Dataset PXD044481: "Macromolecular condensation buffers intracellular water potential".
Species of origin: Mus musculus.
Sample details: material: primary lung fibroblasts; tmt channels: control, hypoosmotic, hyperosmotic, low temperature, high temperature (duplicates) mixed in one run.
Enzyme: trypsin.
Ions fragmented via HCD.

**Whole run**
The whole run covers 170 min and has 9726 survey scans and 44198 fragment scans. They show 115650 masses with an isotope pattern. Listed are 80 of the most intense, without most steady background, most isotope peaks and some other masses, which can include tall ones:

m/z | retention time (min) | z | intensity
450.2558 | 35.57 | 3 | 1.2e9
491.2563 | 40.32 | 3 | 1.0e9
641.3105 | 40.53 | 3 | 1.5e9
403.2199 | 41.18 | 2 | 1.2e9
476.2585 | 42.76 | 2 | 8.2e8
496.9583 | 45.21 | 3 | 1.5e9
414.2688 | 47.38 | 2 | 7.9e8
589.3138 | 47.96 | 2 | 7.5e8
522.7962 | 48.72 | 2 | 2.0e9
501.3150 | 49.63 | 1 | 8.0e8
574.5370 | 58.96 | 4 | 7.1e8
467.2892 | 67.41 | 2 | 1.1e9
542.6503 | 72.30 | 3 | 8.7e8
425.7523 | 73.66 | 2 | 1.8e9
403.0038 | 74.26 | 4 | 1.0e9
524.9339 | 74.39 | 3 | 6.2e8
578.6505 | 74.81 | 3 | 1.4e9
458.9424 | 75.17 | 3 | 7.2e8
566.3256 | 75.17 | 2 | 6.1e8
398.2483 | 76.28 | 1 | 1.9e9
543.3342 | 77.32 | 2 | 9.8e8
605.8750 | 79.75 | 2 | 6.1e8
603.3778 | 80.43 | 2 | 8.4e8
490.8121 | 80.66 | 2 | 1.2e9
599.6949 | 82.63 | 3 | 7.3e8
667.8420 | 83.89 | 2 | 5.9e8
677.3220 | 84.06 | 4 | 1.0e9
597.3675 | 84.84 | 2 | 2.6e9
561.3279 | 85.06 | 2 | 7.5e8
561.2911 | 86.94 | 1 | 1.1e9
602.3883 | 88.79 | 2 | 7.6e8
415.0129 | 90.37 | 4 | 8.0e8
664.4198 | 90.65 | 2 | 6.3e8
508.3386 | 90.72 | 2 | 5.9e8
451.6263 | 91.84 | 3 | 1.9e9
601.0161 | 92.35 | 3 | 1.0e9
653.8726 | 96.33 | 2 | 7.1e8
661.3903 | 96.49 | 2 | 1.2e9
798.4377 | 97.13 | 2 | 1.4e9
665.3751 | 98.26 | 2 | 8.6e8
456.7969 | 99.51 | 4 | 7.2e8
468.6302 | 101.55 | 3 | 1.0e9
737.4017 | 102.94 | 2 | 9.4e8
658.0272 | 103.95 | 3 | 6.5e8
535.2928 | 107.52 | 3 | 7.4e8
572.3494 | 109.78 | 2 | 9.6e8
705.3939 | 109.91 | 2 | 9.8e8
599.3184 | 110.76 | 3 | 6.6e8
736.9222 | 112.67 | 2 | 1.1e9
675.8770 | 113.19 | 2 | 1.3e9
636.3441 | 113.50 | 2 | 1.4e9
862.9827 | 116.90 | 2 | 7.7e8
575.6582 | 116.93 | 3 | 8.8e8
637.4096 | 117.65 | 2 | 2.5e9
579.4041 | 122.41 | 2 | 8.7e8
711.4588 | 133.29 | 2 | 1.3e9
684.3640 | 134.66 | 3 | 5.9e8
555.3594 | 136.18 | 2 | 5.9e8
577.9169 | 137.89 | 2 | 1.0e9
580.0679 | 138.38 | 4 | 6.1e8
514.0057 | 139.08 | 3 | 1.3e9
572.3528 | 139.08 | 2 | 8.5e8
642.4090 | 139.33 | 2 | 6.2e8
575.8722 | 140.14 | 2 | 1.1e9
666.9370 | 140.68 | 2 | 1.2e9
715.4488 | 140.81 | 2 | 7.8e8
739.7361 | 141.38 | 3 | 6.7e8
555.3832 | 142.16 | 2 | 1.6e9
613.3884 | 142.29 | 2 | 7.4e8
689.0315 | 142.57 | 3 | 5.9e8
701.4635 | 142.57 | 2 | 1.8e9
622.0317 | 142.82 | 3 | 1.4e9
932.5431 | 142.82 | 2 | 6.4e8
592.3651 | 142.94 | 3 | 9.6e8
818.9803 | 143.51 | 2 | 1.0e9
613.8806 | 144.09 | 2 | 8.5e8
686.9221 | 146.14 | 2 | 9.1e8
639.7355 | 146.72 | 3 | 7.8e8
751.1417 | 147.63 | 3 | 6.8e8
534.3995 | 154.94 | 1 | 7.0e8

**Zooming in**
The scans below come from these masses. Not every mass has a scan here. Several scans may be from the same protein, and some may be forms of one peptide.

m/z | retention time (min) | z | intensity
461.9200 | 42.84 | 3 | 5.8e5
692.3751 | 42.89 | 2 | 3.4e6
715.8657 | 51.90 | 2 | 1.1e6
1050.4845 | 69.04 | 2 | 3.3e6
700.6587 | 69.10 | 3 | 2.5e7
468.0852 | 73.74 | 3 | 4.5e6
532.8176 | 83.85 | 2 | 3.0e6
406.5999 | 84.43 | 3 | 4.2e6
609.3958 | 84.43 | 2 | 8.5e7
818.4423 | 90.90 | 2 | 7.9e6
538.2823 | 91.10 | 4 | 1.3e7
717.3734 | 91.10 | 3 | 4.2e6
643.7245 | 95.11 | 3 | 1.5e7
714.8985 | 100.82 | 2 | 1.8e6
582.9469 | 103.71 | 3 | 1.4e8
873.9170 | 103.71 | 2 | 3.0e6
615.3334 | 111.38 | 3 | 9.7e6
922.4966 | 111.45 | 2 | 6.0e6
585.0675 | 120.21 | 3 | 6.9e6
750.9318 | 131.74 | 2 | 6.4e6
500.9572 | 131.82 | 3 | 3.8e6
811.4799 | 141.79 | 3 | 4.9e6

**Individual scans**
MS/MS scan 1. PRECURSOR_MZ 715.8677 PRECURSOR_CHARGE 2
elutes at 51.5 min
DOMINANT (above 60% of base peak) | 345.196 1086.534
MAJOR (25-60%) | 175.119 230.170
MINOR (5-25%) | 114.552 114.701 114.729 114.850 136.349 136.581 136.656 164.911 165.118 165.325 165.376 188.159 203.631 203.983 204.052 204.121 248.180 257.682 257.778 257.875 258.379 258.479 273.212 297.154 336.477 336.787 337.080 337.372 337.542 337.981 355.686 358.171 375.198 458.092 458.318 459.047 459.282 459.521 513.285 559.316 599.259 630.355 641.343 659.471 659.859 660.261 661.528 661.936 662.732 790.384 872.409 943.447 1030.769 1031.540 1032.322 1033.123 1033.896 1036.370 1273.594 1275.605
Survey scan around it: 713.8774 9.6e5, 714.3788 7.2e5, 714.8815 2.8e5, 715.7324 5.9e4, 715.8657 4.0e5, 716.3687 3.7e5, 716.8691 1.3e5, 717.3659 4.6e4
Assignment: [+229.1629]-DPAQC[+57.0215]AAIAER 0.99
Protein: NudC domain-containing protein 1 (Nudcd1, Q6PIP5)
Peak assignments: 175.119 is y1, 230.170 is intact tag, 297.154 is int PAQ, 345.196 is b1, 358.171 is y3-NH3, 375.198 is y3, 513.285 is b3, 559.316 is y5, 599.259 is int PAQC[+57.0215]AA, 630.355 is y6, 641.343 is b4, 790.384 is y7, 872.409 is b6, 943.447 is b7, 1086.534 is y10

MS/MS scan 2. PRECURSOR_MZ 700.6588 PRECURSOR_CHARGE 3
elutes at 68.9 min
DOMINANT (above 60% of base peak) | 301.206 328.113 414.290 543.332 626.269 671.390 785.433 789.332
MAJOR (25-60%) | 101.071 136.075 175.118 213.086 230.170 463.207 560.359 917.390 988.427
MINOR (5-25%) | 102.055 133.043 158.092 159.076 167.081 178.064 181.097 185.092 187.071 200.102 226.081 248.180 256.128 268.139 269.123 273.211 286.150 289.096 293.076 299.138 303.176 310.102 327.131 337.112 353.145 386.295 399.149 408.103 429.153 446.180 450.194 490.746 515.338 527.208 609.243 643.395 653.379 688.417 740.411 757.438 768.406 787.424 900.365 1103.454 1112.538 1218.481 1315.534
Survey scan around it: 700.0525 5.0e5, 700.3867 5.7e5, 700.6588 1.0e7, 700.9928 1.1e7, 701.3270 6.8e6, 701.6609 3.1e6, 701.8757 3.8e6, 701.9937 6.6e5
Assignment: [+229.1629]-ALEQNPDDAQYYC[+57.0215]QR 0.99
Protein: Protein SGT1 homolog (Sugt1, Q9CX34)
Peak assignments: 101.071 is imm. Q, 102.055 is imm. E, 133.043 is imm. C(cam), 136.075 is imm. Y, 158.092 is y1-NH3, 159.076 is int DA-CO, 175.118 is y1, 185.092 is int PD-CO, 187.071 is int DA, 200.102 is int AQ, 213.086 is int PD, 230.170 is intact tag, 273.211 is a1, 286.150 is y2-NH3, 289.096 is int C[+57.0215]Q, 299.138 is int YY-CO, 301.206 is b1, 303.176 is y2, 327.131 is int YY, 328.113 is int PDD, 386.295 is a2, 399.149 is int PDDA, 414.290 is b2, 446.180 is y3-NH3, 463.207 is y3, 515.338 is a3, 527.208 is int PDDAQ, 543.332 is b3, 609.243 is y4-NH3, 626.269 is y4, 643.395 is a4, 653.379 is b4-H2O, 671.390 is b4, 757.438 is a5, 768.406 is b5-NH3, 785.433 is b5, 789.332 is y5, 900.365 is y6-NH3, 917.390 is y6, 988.427 is y7, 1103.454 is y8, 1112.538 is b8, 1218.481 is y9, 1315.534 is y10

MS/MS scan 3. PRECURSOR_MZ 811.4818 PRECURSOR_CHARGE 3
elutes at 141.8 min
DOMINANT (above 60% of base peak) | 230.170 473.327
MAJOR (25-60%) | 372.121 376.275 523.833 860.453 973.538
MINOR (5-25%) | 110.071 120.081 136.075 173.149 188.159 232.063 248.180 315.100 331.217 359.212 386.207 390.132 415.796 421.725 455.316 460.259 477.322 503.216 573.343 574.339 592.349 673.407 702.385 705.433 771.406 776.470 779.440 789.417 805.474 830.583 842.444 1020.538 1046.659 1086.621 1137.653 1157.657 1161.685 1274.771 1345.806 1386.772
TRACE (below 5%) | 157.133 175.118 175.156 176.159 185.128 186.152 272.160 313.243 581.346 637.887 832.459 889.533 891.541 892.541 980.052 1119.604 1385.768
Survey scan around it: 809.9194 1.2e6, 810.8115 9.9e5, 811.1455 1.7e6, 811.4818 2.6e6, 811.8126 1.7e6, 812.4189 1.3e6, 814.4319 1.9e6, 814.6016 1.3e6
Assignment: [+229.1629]-ETLESALIALDSEK[+229.1629]PK[+229.1629] at M+1 0.99
Protein: Histone-lysine N-methyltransferase EHMT1 (Ehmt1, Q5DW34)
Peak assignments: 157.133 is int AL-CO, 185.128 is int AL, 230.170 is intact tag, 272.160 is int SAL, 331.217 is a1, 359.212 is b1, 376.275 is y1, 415.796 is y3++, 455.316 is y2-H2O, 460.259 is b2, 473.327 is y2, 523.833 is y5++, 573.343 is b3, 574.339 is int SEK[+229.1629], 581.346 is y6++, 637.887 is y7++, 673.407 is y8++, 702.385 is b4, 771.406 is b5-H2O, 789.417 is b5, 805.474 is parent-NH3+++, 830.583 is y3, 832.459 is a6, 842.444 is b6-H2O, 860.453 is b6, 973.538 is b7, 980.052 is b14++, 1046.659 is y5, 1086.621 is b8, 1157.657 is b9, 1161.685 is y6, 1274.771 is y7, 1345.806 is y8, 1385.768 is b11, 1386.772 is b11 13C

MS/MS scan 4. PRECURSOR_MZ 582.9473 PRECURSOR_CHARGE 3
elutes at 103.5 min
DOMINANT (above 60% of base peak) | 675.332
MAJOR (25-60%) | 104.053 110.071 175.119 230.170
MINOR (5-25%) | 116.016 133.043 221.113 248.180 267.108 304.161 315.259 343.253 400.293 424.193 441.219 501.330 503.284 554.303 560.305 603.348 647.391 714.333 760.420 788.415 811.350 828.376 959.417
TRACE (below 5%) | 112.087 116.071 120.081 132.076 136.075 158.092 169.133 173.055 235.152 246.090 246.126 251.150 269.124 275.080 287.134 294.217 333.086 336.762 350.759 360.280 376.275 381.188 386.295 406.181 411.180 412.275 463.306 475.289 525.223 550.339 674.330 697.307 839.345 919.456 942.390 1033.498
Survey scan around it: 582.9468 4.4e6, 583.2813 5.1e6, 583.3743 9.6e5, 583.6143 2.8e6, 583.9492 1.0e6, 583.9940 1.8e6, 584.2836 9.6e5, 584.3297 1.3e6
Assignment: [+229.1629]-LC[+57.0215]GDLMNC[+57.0215]LHER 0.99
Protein: Protein kinase C and casein kinase substrate in neurons protein 2 (Pacsin2, Q9WVE8)
Peak assignments: 104.053 is imm. M, 110.071 is imm. H, 112.087 is imm. R-NH3, 133.043 is imm. C(cam), 158.092 is y1-NH3, 173.055 is int GD, 175.119 is y1, 221.113 is y3++, 230.170 is intact tag, 246.090 is int MN, 251.150 is int LH, 267.108 is int HE, 275.080 is int NC[+57.0215], 287.134 is y2-NH3, 304.161 is y2, 315.259 is a1, 333.086 is int C[+57.0215]GD, 343.253 is b1, 406.181 is y6-NH3++, 411.180 is int C[+57.0215]LH, 424.193 is y3-NH3, 441.219 is y3, 475.289 is a2, 503.284 is b2, 525.223 is int NC[+57.0215]LH, 554.303 is y4, 560.305 is b3, 675.332 is b4, 697.307 is y5-NH3, 714.333 is y5, 760.420 is a5, 788.415 is b5, 811.350 is y6-NH3, 828.376 is y6, 919.456 is b6, 942.390 is y7-NH3, 959.417 is y7, 1033.498 is b7

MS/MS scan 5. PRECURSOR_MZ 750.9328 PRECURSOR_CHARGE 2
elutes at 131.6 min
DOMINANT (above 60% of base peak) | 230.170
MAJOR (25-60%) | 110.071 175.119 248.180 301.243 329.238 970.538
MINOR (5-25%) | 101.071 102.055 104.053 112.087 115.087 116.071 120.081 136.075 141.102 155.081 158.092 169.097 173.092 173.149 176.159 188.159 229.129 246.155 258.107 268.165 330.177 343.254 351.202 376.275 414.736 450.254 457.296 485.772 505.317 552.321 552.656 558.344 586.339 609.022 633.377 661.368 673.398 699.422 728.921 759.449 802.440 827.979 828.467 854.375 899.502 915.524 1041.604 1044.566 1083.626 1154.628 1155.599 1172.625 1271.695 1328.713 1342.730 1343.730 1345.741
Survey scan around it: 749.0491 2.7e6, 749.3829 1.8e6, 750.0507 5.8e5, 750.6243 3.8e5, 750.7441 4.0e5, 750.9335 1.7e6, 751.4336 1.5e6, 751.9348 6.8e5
Assignment: [+229.1629]-VQELEAALATAR 0.99
Protein: Calcium-binding and coiled-coil domain-containing protein 1 (Calcoco1, Q8CGU1)
Peak assignments: 101.071 is imm. Q, 102.055 is imm. E, 112.087 is imm. R-NH3, 158.092 is y1-NH3, 175.119 is y1, 229.129 is y2-NH3, 230.170 is intact tag, 246.155 is y2, 301.243 is a1, 329.238 is b1, 330.177 is y3-NH3, 457.296 is b2, 558.344 is a3, 586.339 is b3, 673.398 is y7, 699.422 is b4, 802.440 is y8, 828.467 is b5, 899.502 is b6, 915.524 is y9, 970.538 is b7, 1044.566 is y10, 1083.626 is b8, 1155.599 is y11-NH3, 1172.625 is y11

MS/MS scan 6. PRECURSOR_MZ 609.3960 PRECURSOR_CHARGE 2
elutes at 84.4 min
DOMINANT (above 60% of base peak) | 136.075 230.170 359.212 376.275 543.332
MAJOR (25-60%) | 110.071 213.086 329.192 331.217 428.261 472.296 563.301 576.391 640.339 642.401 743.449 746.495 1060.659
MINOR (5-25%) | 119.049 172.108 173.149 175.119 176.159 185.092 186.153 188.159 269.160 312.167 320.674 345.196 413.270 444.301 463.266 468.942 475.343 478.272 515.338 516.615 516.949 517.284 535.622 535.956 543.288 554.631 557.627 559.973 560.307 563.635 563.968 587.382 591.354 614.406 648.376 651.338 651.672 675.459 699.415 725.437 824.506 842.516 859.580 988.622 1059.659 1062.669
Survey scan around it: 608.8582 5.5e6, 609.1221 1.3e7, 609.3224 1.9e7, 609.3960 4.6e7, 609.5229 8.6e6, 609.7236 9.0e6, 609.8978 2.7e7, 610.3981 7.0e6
Assignment: [+229.1629]-EIAVTVK[+229.1629] 0.99
Protein: T-complex protein 1 subunit eta (Cct7, P80313)
Peak assignments: 230.170 is intact tag, 331.217 is a1, 359.212 is b1, 376.275 is y1, 444.301 is a2, 472.296 is b2, 475.343 is y2, 515.338 is a3, 543.332 is b3, 576.391 is y3, 614.406 is a4, 642.401 is b4, 675.459 is y4, 725.437 is b5-H2O, 743.449 is b5, 746.495 is y5, 824.506 is b6-H2O, 842.516 is b6, 859.580 is y6

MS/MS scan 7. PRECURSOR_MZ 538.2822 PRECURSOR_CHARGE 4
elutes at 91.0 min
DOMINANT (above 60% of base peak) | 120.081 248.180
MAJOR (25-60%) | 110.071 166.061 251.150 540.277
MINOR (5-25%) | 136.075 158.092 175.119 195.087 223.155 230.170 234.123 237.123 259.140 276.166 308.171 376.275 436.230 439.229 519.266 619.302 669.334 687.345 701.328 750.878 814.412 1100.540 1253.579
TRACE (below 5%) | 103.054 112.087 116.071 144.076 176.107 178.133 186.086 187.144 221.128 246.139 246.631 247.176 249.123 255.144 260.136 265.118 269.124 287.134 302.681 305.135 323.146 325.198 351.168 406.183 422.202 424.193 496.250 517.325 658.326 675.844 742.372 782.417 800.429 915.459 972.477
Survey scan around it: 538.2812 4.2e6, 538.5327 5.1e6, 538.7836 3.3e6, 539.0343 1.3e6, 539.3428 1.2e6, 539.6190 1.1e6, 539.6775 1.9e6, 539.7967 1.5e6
Assignment: [+229.1629]-IHGQTIPSDGDIFTYTR 0.99
Protein: Aldehyde dehydrogenase 1A1 (Aldh1a1, P24549)
Peak assignments: 110.071 is imm. H, 112.087 is imm. R-NH3, 120.081 is imm. F, 136.075 is imm. Y, 158.092 is y1-NH3, 175.119 is y1, 186.086 is int GQ, 195.087 is int HG, 221.128 is int FT-CO, 230.170 is intact tag, 237.123 is int TY-CO, 249.123 is int FT, 259.140 is y2-NH3, 265.118 is int TY, 269.124 is int GQT-H2O, 276.166 is y2, 287.134 is int GQT, 323.146 is int HGQ, 422.202 is y3-NH3, 424.193 is int HGQT, 439.229 is y3, 540.277 is y4, 669.334 is y5-H2O, 675.844 is b11++, 687.345 is y5, 782.417 is y6-H2O, 800.429 is y6, 915.459 is y7, 972.477 is y8, 1253.579 is y11-H2O

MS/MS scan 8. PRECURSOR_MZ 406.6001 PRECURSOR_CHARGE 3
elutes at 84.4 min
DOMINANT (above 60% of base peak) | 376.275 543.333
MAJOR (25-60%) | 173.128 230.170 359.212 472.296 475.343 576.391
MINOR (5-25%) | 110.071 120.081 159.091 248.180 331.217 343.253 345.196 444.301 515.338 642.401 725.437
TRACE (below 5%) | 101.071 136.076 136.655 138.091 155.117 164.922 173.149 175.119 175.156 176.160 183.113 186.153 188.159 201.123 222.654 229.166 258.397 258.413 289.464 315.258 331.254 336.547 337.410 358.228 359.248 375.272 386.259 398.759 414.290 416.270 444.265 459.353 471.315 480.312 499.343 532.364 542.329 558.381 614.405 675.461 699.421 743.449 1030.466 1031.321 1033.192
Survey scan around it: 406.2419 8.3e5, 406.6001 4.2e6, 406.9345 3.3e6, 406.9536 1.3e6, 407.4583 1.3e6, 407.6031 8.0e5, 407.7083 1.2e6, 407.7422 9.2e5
The same neutral mass as scan 6, in a different charge state and at about the same time. Shared peaks include that scan's b2, b3, b4, b5, y1, y2, y3 and y4.
Assignment: [+229.1629]-EIAVTVK[+229.1629] 0.99
Protein: T-complex protein 1 subunit eta (Cct7, P80313)
Peak assignments: 173.128 is int VT-CO, 183.113 is int VT-H2O, 201.123 is int VT, 230.170 is intact tag, 331.217 is a1, 359.212 is b1, 359.248 is y1-NH3, 376.275 is y1, 444.301 is a2, 472.296 is b2, 475.343 is y2, 515.338 is a3, 543.333 is b3, 558.381 is y3-H2O, 576.391 is y3, 614.405 is a4, 642.401 is b4, 675.461 is y4, 725.437 is b5-H2O, 743.449 is b5

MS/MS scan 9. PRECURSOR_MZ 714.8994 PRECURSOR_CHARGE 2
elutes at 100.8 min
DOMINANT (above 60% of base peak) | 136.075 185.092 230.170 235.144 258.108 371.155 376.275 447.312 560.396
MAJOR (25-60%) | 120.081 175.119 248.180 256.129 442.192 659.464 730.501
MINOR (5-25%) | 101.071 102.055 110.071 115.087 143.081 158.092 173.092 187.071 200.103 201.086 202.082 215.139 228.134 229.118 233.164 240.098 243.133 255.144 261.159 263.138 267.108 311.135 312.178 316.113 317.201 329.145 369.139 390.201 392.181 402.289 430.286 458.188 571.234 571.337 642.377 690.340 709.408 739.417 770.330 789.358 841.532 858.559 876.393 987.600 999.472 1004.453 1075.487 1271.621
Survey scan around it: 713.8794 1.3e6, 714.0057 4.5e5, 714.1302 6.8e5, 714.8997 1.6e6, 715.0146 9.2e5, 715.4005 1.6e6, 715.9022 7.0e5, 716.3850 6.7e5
Assignment: [+42.0106]-AAADAEQAVLAK[+229.1629] 0.99
Protein: Histone-lysine N-methyltransferase EHMT1 (Ehmt1, Q5DW34)
Peak assignments: 101.071 is imm. Q, 102.055 is imm. E, 115.087 is int AA-CO, 143.081 is int AA, 173.092 is int AE-CO, 185.092 is b2, 187.071 is int AD, 200.103 is int QA, 201.086 is int AE, 228.134 is a3, 230.170 is intact tag, 240.098 is int EQ-H2O, 256.129 is b3, 258.108 is int EQ, 311.135 is int AEQ-H2O, 316.113 is int DAE, 329.145 is int AEQ, 371.155 is b4, 376.275 is y1, 430.286 is y2-NH3, 442.192 is b5, 447.312 is y2, 560.396 is y3, 571.234 is b6, 659.464 is y4, 730.501 is y5, 770.330 is b8, 841.532 is y6-NH3, 858.559 is y6, 987.600 is y7

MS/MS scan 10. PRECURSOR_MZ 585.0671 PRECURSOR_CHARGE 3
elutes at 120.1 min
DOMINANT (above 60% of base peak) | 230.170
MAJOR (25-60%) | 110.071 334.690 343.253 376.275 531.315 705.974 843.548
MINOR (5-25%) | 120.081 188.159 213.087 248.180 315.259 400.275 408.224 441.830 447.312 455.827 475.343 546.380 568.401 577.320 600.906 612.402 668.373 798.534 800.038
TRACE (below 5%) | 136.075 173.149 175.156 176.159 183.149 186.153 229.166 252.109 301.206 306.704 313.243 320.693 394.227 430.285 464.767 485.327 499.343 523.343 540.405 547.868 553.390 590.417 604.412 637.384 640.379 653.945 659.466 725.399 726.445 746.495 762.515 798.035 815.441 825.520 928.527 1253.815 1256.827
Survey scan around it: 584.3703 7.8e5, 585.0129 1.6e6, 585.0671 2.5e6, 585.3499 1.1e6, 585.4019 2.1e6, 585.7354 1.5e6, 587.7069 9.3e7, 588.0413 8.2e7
Assignment: [+229.1629]-LPLK[+229.1629]PSLVAK[+229.1629] 0.99
Protein: Phosphatidylinositol 4-phosphate 3-kinase C2 domain-containing subunit alpha (Pik3c2a, Q61194)
Peak assignments: 230.170 is intact tag, 315.259 is a1, 343.253 is b1, 376.275 is y1, 430.285 is y2-NH3, 447.312 is y2, 455.827 is b4++, 546.380 is y3, 547.868 is b6++, 553.390 is b3, 568.401 is int PLK[+229.1629], 600.906 is y7++, 604.412 is b7++, 653.945 is b8++, 659.466 is y4, 705.974 is y9++, 746.495 is y5, 843.548 is y6

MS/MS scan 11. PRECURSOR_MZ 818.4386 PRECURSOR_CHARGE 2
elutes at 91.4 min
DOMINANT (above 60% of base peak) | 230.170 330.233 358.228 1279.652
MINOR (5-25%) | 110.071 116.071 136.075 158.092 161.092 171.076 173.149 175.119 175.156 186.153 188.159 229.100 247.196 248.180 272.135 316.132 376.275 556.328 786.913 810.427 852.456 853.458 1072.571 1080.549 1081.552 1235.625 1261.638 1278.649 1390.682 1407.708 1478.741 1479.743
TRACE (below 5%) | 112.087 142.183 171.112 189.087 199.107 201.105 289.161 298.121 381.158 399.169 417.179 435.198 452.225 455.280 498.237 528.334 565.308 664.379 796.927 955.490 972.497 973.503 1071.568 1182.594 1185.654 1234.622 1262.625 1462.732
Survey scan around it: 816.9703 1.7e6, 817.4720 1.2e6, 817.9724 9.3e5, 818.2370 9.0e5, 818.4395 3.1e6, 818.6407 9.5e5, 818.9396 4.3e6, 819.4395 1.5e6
Assignment: [+229.1629]-QPTPMSTVLYNR 0.99
Protein: NudC domain-containing protein 1 (Nudcd1, Q6PIP5)
Peak assignments: 112.087 is imm. R-NH3, 136.075 is imm. Y, 158.092 is y1-NH3, 175.119 is y1, 230.170 is intact tag, 272.135 is y2-NH3, 289.161 is y2, 298.121 is int PMS-H2O, 316.132 is int PMS, 330.233 is a1, 358.228 is b1, 417.179 is int TPMS, 435.198 is y3-NH3, 452.225 is y3, 455.280 is b2, 528.334 is a3, 556.328 is b3, 565.308 is y4, 664.379 is y5, 852.456 is y7, 853.458 is y7 13C, 972.497 is b7, 973.503 is b7 13C, 1071.568 is b8, 1080.549 is y9, 1278.649 is y11

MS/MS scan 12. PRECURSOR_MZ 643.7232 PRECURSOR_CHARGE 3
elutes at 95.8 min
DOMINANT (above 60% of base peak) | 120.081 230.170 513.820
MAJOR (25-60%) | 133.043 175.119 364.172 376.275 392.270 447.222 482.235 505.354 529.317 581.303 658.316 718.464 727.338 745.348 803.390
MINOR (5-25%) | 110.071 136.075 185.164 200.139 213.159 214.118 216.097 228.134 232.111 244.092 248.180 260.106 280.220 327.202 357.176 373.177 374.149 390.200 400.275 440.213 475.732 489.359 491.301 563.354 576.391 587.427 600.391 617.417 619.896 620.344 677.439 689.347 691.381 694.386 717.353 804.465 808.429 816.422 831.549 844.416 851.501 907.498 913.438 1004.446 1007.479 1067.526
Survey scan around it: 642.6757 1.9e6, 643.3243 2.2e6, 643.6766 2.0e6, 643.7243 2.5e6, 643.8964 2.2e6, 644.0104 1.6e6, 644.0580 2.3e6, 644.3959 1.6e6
Assignment: [+229.1629]-K[+229.1629]PINDVLAEDK[+229.1629] 0.99
Protein: Small ribosomal subunit protein mS22 (Mrps22, Q9CXW2)
Peak assignments: 230.170 is intact tag, 376.275 is y1, 491.301 is y2, 513.820 is b5++, 563.354 is b6++, 587.427 is b1, 619.896 is b7++, 620.344 is y3, 691.381 is y4, 804.465 is y5

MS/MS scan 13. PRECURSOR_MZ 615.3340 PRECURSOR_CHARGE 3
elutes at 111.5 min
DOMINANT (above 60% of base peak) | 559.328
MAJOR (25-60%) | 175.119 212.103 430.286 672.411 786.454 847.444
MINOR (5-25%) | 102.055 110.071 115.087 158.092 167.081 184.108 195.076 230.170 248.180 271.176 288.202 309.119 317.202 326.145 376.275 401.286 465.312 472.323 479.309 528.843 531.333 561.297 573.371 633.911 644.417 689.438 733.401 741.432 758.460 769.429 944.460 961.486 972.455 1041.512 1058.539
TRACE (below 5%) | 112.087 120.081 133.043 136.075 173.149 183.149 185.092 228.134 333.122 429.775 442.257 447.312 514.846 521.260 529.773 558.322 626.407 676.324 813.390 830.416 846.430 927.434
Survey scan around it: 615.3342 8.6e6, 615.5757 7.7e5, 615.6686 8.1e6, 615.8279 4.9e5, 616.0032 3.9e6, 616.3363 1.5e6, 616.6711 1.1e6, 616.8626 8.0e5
Assignment: [+229.1629]-SLELNPNNC[+57.0215]TALLR 0.99
Protein: Protein SGT1 homolog (Sugt1, Q9CX34)
Peak assignments: 102.055 is imm. E, 112.087 is imm. R-NH3, 133.043 is imm. C(cam), 158.092 is y1-NH3, 175.119 is y1, 184.108 is int NP-CO, 212.103 is int NP, 228.134 is int LN, 230.170 is intact tag, 271.176 is y2-NH3, 288.202 is y2, 317.202 is b1, 326.145 is int NPN, 333.122 is int C[+57.0215]TA, 401.286 is y3, 430.286 is b2, 472.323 is y4, 521.260 is y9-NH3++, 529.773 is y9++, 531.333 is a3, 559.328 is b3, 573.371 is y5, 644.417 is a4, 672.411 is b4, 733.401 is y6, 758.460 is a5, 769.429 is b5-NH3, 786.454 is b5, 830.416 is y7-NH3, 847.444 is y7, 944.460 is y8-NH3, 961.486 is y8, 1041.512 is y9-NH3, 1058.539 is y9

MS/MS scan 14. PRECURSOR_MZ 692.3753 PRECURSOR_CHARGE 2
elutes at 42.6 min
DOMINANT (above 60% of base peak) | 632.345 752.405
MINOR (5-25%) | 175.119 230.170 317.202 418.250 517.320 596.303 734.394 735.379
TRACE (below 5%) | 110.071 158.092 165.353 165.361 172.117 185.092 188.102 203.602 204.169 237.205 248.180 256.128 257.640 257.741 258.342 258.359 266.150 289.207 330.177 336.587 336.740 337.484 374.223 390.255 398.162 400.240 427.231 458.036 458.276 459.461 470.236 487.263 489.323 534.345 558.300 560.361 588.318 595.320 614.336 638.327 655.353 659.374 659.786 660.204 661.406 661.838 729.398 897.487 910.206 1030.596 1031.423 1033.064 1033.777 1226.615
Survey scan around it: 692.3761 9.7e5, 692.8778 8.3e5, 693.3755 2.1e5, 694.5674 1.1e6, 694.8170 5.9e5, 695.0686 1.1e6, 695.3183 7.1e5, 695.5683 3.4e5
Assignment: [+229.1629]-STVDPPAPSAGR 0.99
Protein: T-complex protein 1 subunit eta (Cct7, P80313)
Peak assignments: 158.092 is y1-NH3, 175.119 is y1, 185.092 is int PS, 230.170 is intact tag, 256.128 is int APS, 266.150 is int PPA, 289.207 is a1, 317.202 is b1, 390.255 is a2, 400.240 is b2-H2O, 418.250 is b2, 470.236 is y5-NH3, 487.263 is y5, 489.323 is a3, 517.320 is b3, 558.300 is y6, 614.336 is b4-H2O, 632.345 is b4, 638.327 is y7-NH3, 655.353 is y7, 729.398 is b5, 734.394 is y8-H2O, 735.379 is y8-NH3, 752.405 is y8, 897.487 is b7

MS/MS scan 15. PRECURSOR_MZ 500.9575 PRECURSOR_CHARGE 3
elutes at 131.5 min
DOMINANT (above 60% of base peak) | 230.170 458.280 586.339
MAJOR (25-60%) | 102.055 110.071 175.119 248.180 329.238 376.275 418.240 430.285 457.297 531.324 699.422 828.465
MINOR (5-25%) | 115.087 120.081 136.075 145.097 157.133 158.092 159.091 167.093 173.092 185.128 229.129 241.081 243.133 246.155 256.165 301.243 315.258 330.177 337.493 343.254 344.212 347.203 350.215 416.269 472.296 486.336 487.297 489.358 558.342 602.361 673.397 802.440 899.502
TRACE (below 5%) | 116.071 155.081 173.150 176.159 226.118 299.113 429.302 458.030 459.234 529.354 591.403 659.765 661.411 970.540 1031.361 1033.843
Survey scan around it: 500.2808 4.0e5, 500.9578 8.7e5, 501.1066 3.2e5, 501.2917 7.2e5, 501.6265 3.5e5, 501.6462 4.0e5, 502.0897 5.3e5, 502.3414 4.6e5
Same neutral mass as scan 5, at another charge and at about the same time. Recurring here: scan 5's b4, b5, b6, b7, y1, y2, y7 and y8.
Assignment: [+229.1629]-VQELEAALATAR 0.99
Protein: Calcium-binding and coiled-coil domain-containing protein 1 (Calcoco1, Q8CGU1)
Peak assignments: 102.055 is imm. E, 145.097 is int AT-CO, 155.081 is int AT-H2O, 157.133 is int AL-CO, 158.092 is y1-NH3, 173.092 is int AT, 175.119 is y1, 185.128 is int AL, 229.129 is y2-NH3, 230.170 is intact tag, 243.133 is int EL, 246.155 is y2, 256.165 is int AAL, 301.243 is a1, 329.238 is b1, 330.177 is y3-NH3, 347.203 is y3, 418.240 is y4, 429.302 is a2, 457.297 is b2, 531.324 is y5, 558.342 is a3, 586.339 is b3, 602.361 is y6, 673.397 is y7, 699.422 is b4, 802.440 is y8, 828.465 is b5, 899.502 is b6, 970.540 is b7

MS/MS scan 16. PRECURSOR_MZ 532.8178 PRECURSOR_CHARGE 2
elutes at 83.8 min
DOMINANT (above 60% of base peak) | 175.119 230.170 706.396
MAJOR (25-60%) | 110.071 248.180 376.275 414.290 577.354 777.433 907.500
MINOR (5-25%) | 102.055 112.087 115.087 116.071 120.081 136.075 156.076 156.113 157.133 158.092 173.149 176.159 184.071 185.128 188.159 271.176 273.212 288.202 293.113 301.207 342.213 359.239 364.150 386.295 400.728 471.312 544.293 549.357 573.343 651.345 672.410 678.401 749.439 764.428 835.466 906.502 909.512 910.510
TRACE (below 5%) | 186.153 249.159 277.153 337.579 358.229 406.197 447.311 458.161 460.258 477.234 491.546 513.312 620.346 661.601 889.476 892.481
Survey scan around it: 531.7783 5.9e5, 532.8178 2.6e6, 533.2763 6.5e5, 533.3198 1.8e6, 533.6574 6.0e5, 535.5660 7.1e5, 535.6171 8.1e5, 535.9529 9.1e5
Assignment: [+229.1629]-ALYEAIR 0.99
Protein: Glucoside xylosyltransferase 2 (Gxylt2, Q810K9)
Peak assignments: 102.055 is imm. E, 112.087 is imm. R-NH3, 136.075 is imm. Y, 157.133 is int AI-CO, 158.092 is y1-NH3, 175.119 is y1, 185.128 is int AI, 230.170 is intact tag, 249.159 is int LY-CO, 271.176 is y2-NH3, 273.212 is a1, 277.153 is int LY, 288.202 is y2, 293.113 is int YE, 301.207 is b1, 342.213 is y3-NH3, 359.239 is y3, 364.150 is int YEA, 386.295 is a2, 406.197 is int LYE, 414.290 is b2, 477.234 is int LYEA, 549.357 is a3, 577.354 is b3, 651.345 is y5, 678.401 is a4, 706.396 is b4, 749.439 is a5, 764.428 is y6, 777.433 is b5

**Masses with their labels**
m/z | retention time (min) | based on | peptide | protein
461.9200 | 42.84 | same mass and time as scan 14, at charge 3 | [+229.1629]-STVDPPAPSAGR | Cct7
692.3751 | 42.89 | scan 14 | [+229.1629]-STVDPPAPSAGR | Cct7
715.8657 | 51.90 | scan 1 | [+229.1629]-DPAQC[+57.0215]AAIAER | Nudcd1
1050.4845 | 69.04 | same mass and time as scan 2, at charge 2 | [+229.1629]-ALEQNPDDAQYYC[+57.0215]QR | Sugt1
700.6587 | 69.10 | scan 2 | [+229.1629]-ALEQNPDDAQYYC[+57.0215]QR | Sugt1
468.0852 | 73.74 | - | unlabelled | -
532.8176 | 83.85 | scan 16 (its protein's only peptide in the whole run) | [+229.1629]-ALYEAIR | Gxylt2 (rests on one peptide)
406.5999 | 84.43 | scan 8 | [+229.1629]-EIAVTVK[+229.1629] | Cct7
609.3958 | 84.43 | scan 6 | [+229.1629]-EIAVTVK[+229.1629] | Cct7
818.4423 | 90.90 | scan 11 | [+229.1629]-QPTPMSTVLYNR | Nudcd1
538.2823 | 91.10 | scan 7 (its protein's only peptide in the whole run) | [+229.1629]-IHGQTIPSDGDIFTYTR | Aldh1a1 (rests on one peptide)
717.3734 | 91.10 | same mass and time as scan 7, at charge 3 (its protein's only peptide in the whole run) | [+229.1629]-IHGQTIPSDGDIFTYTR | Aldh1a1 (rests on one peptide)
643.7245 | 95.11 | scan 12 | [+229.1629]-K[+229.1629]PINDVLAEDK[+229.1629] | Mrps22
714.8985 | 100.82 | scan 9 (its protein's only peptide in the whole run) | [+42.0106]-AAADAEQAVLAK[+229.1629] | Ehmt1 (rests on one peptide)
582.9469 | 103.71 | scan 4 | [+229.1629]-LC[+57.0215]GDLMNC[+57.0215]LHER | Pacsin2
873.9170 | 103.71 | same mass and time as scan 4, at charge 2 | [+229.1629]-LC[+57.0215]GDLMNC[+57.0215]LHER | Pacsin2
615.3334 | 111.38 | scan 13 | [+229.1629]-SLELNPNNC[+57.0215]TALLR | Sugt1
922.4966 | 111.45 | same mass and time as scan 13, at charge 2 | [+229.1629]-SLELNPNNC[+57.0215]TALLR | Sugt1
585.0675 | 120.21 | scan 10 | [+229.1629]-LPLK[+229.1629]PSLVAK[+229.1629] | Pik3c2a
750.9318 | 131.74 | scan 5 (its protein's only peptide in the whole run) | [+229.1629]-VQELEAALATAR | Calcoco1 (rests on one peptide)
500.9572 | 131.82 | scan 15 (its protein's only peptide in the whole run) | [+229.1629]-VQELEAALATAR | Calcoco1 (rests on one peptide)
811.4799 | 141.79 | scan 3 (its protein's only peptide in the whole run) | [+229.1629]-ETLESALIALDSEK[+229.1629]PK[+229.1629] at M+1 | Ehmt1 (rests on one peptide)

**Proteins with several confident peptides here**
- Scans 1 and 11: 2 peptides of NudC domain-containing protein 1 (Nudcd1, Q6PIP5). These scans cover residues 371-381 and 521-532 of its 582 residues.
- Scans 2 and 13: 2 peptides of Protein SGT1 homolog (Sugt1, Q9CX34). These scans cover residues 37-51 and 71-84 of its 336 residues.
- Scans 3 and 9: 2 peptides of Histone-lysine N-methyltransferase EHMT1 (Ehmt1, Q5DW34). These scans cover residues 2-13 and 716-731 of its 1296 residues.
- Scans 6, 8 and 14: 2 peptides of T-complex protein 1 subunit eta (Cct7, P80313). These scans cover residues 138-144 and 525-536 of its 544 residues.